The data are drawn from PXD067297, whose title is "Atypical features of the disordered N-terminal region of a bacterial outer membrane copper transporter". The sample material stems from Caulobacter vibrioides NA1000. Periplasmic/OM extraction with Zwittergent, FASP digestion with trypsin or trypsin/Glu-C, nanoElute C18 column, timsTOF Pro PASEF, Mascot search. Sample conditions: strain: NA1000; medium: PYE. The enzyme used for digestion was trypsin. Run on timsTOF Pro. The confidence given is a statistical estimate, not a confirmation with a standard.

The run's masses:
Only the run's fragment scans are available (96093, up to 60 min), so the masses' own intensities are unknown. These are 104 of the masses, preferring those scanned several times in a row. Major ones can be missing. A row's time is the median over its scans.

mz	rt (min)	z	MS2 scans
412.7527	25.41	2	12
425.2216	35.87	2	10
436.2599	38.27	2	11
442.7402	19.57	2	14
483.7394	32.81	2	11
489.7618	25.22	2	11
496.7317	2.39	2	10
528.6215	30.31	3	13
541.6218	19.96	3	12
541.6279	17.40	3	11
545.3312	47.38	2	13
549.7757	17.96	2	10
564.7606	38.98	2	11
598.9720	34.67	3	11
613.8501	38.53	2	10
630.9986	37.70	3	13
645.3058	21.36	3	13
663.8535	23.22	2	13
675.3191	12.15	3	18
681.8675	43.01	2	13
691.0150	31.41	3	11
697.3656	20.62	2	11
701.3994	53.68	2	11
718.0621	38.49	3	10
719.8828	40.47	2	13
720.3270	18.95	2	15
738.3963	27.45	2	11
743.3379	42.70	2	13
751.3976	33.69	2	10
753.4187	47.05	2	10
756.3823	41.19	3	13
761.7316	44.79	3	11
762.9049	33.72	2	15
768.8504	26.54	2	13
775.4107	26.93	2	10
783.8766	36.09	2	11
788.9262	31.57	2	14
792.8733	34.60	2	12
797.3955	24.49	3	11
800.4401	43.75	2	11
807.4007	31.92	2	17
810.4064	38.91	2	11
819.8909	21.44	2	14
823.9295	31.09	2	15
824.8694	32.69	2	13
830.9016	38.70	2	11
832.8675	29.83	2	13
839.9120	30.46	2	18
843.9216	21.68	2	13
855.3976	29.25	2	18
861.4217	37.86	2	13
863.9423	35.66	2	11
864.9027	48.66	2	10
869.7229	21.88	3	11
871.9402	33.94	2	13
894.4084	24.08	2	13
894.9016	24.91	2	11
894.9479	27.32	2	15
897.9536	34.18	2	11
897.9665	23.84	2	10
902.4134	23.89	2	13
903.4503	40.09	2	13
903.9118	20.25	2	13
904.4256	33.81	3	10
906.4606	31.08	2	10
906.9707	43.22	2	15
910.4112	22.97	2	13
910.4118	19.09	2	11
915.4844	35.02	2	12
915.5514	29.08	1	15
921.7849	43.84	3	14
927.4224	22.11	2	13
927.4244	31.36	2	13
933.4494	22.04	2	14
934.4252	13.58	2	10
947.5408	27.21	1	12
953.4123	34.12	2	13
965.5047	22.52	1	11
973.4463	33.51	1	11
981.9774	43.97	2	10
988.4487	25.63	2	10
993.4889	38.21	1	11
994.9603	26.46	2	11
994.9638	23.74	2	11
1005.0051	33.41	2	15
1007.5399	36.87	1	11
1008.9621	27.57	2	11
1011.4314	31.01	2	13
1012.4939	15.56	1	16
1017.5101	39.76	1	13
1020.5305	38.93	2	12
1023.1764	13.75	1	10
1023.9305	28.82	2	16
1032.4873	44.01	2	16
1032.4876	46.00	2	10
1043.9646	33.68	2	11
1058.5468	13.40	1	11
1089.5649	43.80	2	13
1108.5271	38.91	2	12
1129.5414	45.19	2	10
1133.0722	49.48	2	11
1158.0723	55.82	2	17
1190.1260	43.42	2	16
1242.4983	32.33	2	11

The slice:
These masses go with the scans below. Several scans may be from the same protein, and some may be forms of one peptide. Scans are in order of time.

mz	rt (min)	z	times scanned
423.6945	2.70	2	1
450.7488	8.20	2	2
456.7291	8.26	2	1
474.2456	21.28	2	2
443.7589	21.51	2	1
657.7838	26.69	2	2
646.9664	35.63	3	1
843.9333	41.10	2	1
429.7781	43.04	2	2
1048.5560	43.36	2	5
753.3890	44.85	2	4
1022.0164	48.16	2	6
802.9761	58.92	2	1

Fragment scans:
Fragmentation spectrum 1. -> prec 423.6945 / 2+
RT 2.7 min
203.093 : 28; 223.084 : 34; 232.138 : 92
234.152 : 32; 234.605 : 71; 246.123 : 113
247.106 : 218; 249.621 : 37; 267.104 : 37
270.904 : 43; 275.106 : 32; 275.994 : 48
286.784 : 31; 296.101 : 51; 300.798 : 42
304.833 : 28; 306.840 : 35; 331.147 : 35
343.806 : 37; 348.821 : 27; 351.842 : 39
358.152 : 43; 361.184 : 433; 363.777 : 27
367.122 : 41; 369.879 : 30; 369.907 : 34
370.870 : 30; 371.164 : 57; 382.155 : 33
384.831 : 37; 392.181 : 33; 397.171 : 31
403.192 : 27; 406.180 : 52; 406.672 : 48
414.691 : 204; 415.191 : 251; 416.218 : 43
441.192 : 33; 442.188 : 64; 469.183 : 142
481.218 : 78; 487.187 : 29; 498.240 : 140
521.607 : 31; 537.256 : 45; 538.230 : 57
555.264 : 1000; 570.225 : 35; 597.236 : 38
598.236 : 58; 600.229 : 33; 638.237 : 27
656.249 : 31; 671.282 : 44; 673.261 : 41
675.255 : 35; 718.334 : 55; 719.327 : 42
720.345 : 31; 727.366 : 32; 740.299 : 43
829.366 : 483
Peaks accounted for:
232.138 y2
361.184 y3
498.240 y4
249.621 y4²⁺
555.264 y5
718.334 y6
481.218 y4-NH3
537.256 y5-H2O
538.230 y5-NH3
275.106 b2-NH3
469.183 b4-NH3
234.605 b4-H2O²⁺
597.236 b5-H2O
598.236 b5-NH3
414.691 prec-H2O²⁺
415.191 prec-NH3²⁺
358.152 internal YGH
First choice: QYGHEGR [99%]
Protein: Phenylpropionate dioxygenase ferredoxin reductase subunit (CCNA_03640, A0A0H3CFH7)

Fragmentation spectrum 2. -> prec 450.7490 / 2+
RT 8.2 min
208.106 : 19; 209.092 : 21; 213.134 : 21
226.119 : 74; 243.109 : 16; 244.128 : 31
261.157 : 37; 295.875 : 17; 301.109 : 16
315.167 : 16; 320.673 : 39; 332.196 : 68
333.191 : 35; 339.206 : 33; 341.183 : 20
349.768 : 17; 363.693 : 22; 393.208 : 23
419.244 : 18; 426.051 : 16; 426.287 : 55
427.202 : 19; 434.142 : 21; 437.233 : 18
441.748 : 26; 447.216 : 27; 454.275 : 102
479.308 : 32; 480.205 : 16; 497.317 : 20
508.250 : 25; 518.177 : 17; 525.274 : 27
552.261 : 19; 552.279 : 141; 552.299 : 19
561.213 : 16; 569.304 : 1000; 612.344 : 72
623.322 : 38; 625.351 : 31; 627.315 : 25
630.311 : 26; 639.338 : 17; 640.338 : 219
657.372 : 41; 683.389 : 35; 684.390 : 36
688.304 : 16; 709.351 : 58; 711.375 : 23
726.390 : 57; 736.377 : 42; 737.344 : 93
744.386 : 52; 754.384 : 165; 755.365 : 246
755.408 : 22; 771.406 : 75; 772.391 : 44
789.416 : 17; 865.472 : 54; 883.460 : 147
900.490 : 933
Peaks accounted for:
261.157 y2
332.196 y3
447.216 y4
744.386 y7
454.275 b4
569.304 b5
640.338 b6
320.673 b6²⁺
754.384 b7
244.128 y2-NH3
315.167 y3-NH3
363.693 y7-H2O²⁺
552.279 b5-NH3
736.377 b7-H2O
612.344 a6
726.390 a7
441.748 prec-H2O²⁺
900.490 prec
First choice: RTPVDANK [99%]
Protein: Phenylpropionate dioxygenase ferredoxin reductase subunit (CCNA_03640, A0A0H3CFH7)

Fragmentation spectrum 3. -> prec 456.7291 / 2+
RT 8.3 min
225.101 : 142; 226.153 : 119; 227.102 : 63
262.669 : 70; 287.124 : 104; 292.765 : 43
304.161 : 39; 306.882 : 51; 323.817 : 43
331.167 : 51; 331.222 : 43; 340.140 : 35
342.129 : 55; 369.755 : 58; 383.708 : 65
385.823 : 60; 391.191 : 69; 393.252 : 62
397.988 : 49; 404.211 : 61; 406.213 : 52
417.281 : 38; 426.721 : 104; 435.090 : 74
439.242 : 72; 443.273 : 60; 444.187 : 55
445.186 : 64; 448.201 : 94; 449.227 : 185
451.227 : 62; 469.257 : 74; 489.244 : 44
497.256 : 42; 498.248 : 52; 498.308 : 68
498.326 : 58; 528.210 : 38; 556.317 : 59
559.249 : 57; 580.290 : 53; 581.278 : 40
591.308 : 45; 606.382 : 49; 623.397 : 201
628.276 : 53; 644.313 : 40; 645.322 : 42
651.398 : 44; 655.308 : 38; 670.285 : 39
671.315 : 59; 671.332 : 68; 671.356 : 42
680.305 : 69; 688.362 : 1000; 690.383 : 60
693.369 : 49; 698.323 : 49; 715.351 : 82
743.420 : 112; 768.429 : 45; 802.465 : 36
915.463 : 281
Peaks accounted for:
304.161 y2
391.191 y3
591.308 y5
688.362 y6
671.332 y6-NH3
404.211 y7-H2O²⁺
First choice: SHPLSSER [98%]
Protein: Peptidase M48 domain-containing protein (CC_1878, Q9A748)

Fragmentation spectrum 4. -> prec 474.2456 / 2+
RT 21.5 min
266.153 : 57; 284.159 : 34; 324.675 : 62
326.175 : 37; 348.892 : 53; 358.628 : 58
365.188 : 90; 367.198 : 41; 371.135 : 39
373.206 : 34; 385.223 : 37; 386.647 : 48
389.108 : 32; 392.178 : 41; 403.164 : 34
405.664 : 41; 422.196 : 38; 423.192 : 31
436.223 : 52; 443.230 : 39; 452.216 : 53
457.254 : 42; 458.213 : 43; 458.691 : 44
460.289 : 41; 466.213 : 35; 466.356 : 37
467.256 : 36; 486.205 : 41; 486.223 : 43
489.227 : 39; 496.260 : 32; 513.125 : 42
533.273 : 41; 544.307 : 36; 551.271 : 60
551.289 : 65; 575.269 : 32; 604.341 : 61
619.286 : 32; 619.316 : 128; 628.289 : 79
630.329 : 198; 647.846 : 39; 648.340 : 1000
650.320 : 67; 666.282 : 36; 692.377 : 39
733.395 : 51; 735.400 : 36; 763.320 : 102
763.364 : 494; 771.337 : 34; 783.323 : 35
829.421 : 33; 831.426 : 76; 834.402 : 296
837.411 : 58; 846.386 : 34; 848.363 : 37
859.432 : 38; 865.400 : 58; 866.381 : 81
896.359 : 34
Peaks accounted for:
365.188 y3
551.289 y5
648.340 y6
324.675 y6²⁺
763.364 y7
834.402 y8
533.273 y5-H2O
630.329 y6-H2O
266.153 internal PSV-H2O
284.159 internal PSV
First choice: LADPSVSMK [99%]
Protein: Phenylpropionate dioxygenase ferredoxin reductase subunit (CCNA_03640, A0A0H3CFH7)

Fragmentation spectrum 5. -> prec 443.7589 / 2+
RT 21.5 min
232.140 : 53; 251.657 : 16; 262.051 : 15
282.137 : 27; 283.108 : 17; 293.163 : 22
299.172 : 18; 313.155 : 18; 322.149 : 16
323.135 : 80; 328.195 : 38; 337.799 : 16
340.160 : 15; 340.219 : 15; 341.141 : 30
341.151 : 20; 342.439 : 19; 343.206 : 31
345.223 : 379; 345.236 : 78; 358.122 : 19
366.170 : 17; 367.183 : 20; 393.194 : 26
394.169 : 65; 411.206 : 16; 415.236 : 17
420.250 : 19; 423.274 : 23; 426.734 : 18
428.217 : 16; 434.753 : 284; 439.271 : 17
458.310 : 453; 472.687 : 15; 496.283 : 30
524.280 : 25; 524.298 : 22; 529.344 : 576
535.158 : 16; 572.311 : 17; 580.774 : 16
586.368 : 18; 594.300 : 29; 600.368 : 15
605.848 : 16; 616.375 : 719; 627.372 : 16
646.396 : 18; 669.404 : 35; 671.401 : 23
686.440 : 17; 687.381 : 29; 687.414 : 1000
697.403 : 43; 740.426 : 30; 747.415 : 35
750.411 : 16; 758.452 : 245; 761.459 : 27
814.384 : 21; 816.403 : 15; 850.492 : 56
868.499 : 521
Peaks accounted for:
232.140 y2
345.223 y3
458.310 y4
529.344 y5
616.375 y6
687.414 y7
758.452 y8
328.195 y3-NH3
669.404 y7-H2O
340.160 b4-H2O
341.141 b4-NH3
524.280 b6-H2O
434.753 prec-H2O²⁺
First choice: QAASAILGR [99%]
Protein: Phenylpropionate dioxygenase ferredoxin reductase subunit (CCNA_03640, A0A0H3CFH7)

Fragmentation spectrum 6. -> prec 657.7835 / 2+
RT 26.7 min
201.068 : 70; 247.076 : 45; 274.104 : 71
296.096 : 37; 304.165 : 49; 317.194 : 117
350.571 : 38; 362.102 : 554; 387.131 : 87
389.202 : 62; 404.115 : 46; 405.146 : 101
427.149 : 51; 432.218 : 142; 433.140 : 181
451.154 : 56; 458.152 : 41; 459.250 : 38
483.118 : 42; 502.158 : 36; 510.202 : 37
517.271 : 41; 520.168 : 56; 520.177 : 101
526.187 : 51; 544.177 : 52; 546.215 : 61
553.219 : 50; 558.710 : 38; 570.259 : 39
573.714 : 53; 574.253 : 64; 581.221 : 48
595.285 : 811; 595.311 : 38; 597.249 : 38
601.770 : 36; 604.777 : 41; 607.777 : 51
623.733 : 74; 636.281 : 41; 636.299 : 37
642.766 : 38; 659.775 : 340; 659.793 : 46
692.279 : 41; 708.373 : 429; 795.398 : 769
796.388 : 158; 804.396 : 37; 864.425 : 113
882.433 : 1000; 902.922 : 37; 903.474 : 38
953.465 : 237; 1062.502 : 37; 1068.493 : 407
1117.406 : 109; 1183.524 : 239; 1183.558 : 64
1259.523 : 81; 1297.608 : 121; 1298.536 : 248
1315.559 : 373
Peaks accounted for:
317.194 y3
432.218 y4
595.285 y5
708.373 y6
795.398 y7
882.433 y8
953.465 y9
1068.493 y10
1183.524 y11
247.076 b2
362.102 b3
433.140 b4
520.168 b5
389.202 y7-H2O²⁺
864.425 y8-H2O
502.158 b5-H2O
405.146 a4
274.104 internal DAS
First choice: MDDASSLYDAAR [99%]
Protein: cysteine synthase (CCNA_03740, A0A0H3CE62)

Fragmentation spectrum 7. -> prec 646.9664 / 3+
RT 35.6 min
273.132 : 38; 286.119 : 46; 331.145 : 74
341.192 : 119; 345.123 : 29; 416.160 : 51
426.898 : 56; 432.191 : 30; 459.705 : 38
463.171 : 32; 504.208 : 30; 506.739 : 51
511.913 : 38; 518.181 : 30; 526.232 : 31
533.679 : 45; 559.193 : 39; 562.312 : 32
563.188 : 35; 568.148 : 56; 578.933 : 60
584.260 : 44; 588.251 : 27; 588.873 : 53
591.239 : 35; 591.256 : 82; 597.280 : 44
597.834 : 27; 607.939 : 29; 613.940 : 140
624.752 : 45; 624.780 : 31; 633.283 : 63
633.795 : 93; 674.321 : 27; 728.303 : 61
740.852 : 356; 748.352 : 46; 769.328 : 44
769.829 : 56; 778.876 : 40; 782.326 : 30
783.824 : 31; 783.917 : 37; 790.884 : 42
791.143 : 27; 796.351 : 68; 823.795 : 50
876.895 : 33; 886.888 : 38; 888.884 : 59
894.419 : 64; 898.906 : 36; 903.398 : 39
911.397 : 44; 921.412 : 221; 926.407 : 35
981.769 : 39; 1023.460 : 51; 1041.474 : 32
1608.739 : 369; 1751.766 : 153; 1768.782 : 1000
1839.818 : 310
Peaks accounted for:
341.192 y3
894.419 y7
1041.474 y8
633.283 y10²⁺
1608.739 y13
1768.782 y14
1839.818 y15
613.940 y15³⁺
331.145 b3
674.321 b6
1023.460 y8-H2O
624.780 y10-NH3²⁺
796.351 y13-NH3²⁺
1751.766 y14-NH3
911.397 y15-H2O²⁺
416.160 internal DYH
First choice: VAC[Carbamidomethyl]ETLSHFFQDYHGK [90%]
Protein: Phenylpropionate dioxygenase ferredoxin reductase subunit (CCNA_03640, A0A0H3CFH7)

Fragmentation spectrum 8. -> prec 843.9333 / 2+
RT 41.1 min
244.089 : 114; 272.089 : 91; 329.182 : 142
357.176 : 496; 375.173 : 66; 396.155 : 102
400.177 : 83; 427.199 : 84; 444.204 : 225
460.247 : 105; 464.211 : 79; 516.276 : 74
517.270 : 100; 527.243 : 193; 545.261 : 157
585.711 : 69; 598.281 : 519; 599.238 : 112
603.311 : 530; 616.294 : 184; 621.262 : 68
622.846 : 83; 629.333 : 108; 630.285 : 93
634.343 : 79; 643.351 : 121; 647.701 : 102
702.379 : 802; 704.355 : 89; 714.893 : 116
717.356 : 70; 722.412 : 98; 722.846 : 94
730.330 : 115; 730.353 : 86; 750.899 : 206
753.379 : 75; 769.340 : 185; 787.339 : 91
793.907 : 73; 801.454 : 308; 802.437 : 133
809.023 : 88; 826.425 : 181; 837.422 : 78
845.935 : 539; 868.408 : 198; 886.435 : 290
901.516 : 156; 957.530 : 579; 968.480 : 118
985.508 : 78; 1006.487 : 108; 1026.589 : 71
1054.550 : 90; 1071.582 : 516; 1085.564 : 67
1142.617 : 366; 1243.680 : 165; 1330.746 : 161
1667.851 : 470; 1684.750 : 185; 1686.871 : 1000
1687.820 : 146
Peaks accounted for:
603.311 y5
702.379 y6
801.454 y7
957.530 y9
1071.582 y10
1142.617 y11
1243.680 y12
750.899 y15²⁺
244.089 b3
357.176 b4
444.204 b5
545.261 b6
616.294 b7
730.330 b8
886.435 b10
985.508 b11
1054.550 y10-NH3
527.243 b6-H2O
598.281 b7-H2O
769.340 b9-H2O
868.408 b10-H2O
968.480 b11-NH3
329.182 a4
1686.871 prec
First choice: DAGLSTANGVVVDLEAR [99%]
Protein: Phenylpropionate dioxygenase ferredoxin reductase subunit (CCNA_03640, A0A0H3CFH7)

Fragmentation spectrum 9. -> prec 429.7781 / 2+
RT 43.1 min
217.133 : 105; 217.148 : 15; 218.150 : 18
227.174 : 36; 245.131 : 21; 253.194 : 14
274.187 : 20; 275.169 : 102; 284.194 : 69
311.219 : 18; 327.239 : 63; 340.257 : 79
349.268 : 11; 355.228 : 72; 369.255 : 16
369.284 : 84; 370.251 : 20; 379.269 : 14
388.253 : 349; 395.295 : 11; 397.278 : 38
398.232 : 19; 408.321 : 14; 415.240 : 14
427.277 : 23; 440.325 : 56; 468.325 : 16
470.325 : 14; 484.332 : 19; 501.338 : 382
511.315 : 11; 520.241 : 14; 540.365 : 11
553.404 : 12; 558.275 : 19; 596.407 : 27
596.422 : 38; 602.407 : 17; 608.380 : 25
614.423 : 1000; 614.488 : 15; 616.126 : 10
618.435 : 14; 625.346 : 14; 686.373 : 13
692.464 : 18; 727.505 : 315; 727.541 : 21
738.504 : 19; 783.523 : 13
Peaks accounted for:
218.150 y2
275.169 y3
388.253 y4
501.338 y5
614.423 y6
727.505 y7
245.131 b2
217.133 a2
227.174 internal LL
284.194 internal LLG
340.257 internal LLL
397.278 internal LLLG
First choice: MLLLLGAK [99%]
Protein: cysteine synthase (CCNA_03740, A0A0H3CE62)

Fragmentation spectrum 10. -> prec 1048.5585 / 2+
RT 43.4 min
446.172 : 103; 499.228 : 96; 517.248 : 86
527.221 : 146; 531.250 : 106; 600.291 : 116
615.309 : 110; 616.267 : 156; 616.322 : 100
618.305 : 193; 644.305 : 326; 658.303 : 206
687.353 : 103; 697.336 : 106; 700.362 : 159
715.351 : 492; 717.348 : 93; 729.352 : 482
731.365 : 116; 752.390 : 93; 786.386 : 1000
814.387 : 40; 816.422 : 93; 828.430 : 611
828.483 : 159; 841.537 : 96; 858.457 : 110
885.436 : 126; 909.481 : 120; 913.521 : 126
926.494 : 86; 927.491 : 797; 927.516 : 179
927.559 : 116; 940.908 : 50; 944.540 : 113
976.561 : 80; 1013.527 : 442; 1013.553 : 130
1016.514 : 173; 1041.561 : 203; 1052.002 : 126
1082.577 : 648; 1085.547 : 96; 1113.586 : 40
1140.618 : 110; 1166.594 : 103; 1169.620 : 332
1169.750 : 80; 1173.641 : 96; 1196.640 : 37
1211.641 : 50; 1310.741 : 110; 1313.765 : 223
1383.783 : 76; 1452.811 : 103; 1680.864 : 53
Peaks accounted for:
786.386 y7
1013.527 y10
1169.620 y12
1452.811 y15
644.305 b6
715.351 b7
828.430 b8
927.491 b9
1140.618 b12
1211.641 b13
527.221 b5-H2O
697.336 b7-H2O
909.481 b9-H2O
687.353 a7
446.172 internal VAC[Carbamidomethyl]D
First choice: VVAC[Carbamidomethyl]DVALVGVGAVPNDELAK [90%]
Protein: Phenylpropionate dioxygenase ferredoxin reductase subunit (CCNA_03640, A0A0H3CFH7)

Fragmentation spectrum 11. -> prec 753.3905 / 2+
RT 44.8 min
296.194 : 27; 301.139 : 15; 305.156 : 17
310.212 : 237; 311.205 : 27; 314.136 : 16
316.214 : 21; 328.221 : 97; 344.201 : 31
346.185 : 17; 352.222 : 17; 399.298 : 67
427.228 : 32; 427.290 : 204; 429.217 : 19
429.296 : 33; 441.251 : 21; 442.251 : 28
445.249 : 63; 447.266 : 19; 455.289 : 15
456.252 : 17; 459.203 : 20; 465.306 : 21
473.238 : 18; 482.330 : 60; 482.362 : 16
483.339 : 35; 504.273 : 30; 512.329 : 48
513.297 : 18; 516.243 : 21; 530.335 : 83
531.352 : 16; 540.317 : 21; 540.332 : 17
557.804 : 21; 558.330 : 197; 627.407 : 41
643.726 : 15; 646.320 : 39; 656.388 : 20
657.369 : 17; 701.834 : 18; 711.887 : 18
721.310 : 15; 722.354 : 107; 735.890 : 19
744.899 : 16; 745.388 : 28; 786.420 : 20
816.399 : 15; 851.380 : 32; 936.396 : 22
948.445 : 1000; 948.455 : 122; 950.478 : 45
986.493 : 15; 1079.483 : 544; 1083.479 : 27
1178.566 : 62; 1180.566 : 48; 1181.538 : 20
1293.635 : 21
Peaks accounted for:
504.273 y4
722.354 y6
851.380 y7
948.445 y8
1079.483 y9
1178.566 y10
646.320 y11²⁺
328.221 b3
427.290 b4
558.330 b5
310.212 b3-H2O
540.317 b5-H2O
399.298 a4
530.335 a5
314.136 internal PES
344.201 internal LVM
441.251 internal LVMP
445.249 internal TLVM
First choice: LTLVMPESMSIER [99%]
Protein: cysteine synthase (CCNA_03740, A0A0H3CE62)

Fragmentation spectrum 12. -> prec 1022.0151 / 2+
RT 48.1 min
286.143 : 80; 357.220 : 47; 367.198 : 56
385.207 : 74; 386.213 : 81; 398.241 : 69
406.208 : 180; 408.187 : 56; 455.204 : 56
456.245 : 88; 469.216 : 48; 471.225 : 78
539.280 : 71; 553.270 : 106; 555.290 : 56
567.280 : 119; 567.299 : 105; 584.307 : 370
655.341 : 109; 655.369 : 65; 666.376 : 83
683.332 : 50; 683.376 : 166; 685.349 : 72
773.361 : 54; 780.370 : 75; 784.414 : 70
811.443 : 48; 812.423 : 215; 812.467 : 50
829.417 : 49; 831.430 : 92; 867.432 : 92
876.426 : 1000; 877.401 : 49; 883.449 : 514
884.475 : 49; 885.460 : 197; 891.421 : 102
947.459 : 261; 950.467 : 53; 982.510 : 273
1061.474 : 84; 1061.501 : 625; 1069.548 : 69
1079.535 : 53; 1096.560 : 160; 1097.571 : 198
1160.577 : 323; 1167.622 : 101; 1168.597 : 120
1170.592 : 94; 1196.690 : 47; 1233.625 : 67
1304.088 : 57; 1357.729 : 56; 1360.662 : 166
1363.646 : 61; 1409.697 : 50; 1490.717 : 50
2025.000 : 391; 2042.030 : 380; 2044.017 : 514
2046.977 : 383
Peaks accounted for:
406.208 y4
553.270 y5
876.426 y8
947.459 y9
1061.501 y10
1160.577 y11
1360.662 y13
286.143 b3
385.207 b4
584.307 b6
683.376 b7
812.423 b8
883.449 b9
982.510 b10
1096.560 b11
1167.622 b12
367.198 b4-H2O
567.280 b6-NH3
1079.535 b11-NH3
784.414 a8
398.241 internal VQAV
456.245 internal DLVQ
471.225 internal PPEF
1097.571 b11 isotope
First choice: GDLVQAVEAVNAPPEFMAGK [99%]
Protein: Phenylpropionate dioxygenase ferredoxin reductase subunit (CCNA_03640, A0A0H3CFH7)

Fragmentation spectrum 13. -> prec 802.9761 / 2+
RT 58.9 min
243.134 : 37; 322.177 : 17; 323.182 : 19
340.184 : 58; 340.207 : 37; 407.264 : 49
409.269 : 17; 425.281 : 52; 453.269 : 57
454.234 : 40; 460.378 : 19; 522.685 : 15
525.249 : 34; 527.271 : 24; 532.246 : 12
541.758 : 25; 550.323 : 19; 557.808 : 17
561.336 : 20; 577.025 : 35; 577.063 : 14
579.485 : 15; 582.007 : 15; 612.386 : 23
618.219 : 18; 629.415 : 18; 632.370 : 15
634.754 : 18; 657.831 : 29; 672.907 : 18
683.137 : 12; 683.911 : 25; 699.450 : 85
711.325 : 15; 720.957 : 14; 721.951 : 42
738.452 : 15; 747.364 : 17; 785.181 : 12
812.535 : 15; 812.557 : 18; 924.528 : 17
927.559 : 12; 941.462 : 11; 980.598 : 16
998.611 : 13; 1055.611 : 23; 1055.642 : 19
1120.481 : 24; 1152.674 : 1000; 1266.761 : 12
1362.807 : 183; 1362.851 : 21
Peaks accounted for:
699.450 y7
812.535 y8
927.559 y9
1055.611 y11
1152.674 y12
1362.807 y14
738.452 y15²⁺
243.134 b2
340.184 b3
453.269 b4
550.323 b5
980.598 y10-H2O
672.907 y14-H2O²⁺
322.177 b3-H2O
First choice: ELPIPGADLAGVLALR [99%]
Protein: Phenylpropionate dioxygenase ferredoxin reductase subunit (CCNA_03640, A0A0H3CFH7)

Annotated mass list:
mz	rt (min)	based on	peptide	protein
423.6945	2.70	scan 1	QYGHEGR	Phenylpropionate dioxygenase ferredoxin reductase subunit (A0A0H3CFH7)
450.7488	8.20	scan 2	RTPVDANK	Phenylpropionate dioxygenase ferredoxin reductase subunit (A0A0H3CFH7)
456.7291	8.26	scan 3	SHPLSSER	Peptidase M48 domain-containing protein (Q9A748)
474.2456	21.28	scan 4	LADPSVSMK	Phenylpropionate dioxygenase ferredoxin reductase subunit (A0A0H3CFH7)
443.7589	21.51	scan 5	QAASAILGR	Phenylpropionate dioxygenase ferredoxin reductase subunit (A0A0H3CFH7)
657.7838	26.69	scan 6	MDDASSLYDAAR	cysteine synthase (A0A0H3CE62)
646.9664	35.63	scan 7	VAC[Carbamidomethyl]ETLSHFFQDYHGK	Phenylpropionate dioxygenase ferredoxin reductase subunit (A0A0H3CFH7)
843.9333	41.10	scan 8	DAGLSTANGVVVDLEAR	Phenylpropionate dioxygenase ferredoxin reductase subunit (A0A0H3CFH7)
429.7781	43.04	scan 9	MLLLLGAK	cysteine synthase (A0A0H3CE62)
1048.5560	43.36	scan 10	VVAC[Carbamidomethyl]DVALVGVGAVPNDELAK	Phenylpropionate dioxygenase ferredoxin reductase subunit (A0A0H3CFH7)
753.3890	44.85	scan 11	LTLVMPESMSIER	cysteine synthase (A0A0H3CE62)
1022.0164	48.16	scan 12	GDLVQAVEAVNAPPEFMAGK	Phenylpropionate dioxygenase ferredoxin reductase subunit (A0A0H3CFH7)
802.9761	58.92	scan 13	ELPIPGADLAGVLALR	Phenylpropionate dioxygenase ferredoxin reductase subunit (A0A0H3CFH7)

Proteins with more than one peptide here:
- Scans 1, 2, 4, 5, 7, 8, 10, 12 and 13: 9 peptides of Phenylpropionate dioxygenase ferredoxin reductase subunit (CCNA_03640, A0A0H3CFH7). These scans cover residues 29-35, 120-135, 189-204, 235-272, 310-318, 367-386 and 392-408 of its 412 residues.
- Scans 6, 9 and 11: 3 peptides of cysteine synthase (CCNA_03740, A0A0H3CE62). These scans cover residues 1-12, 110-122 and 125-132 of its 328 residues.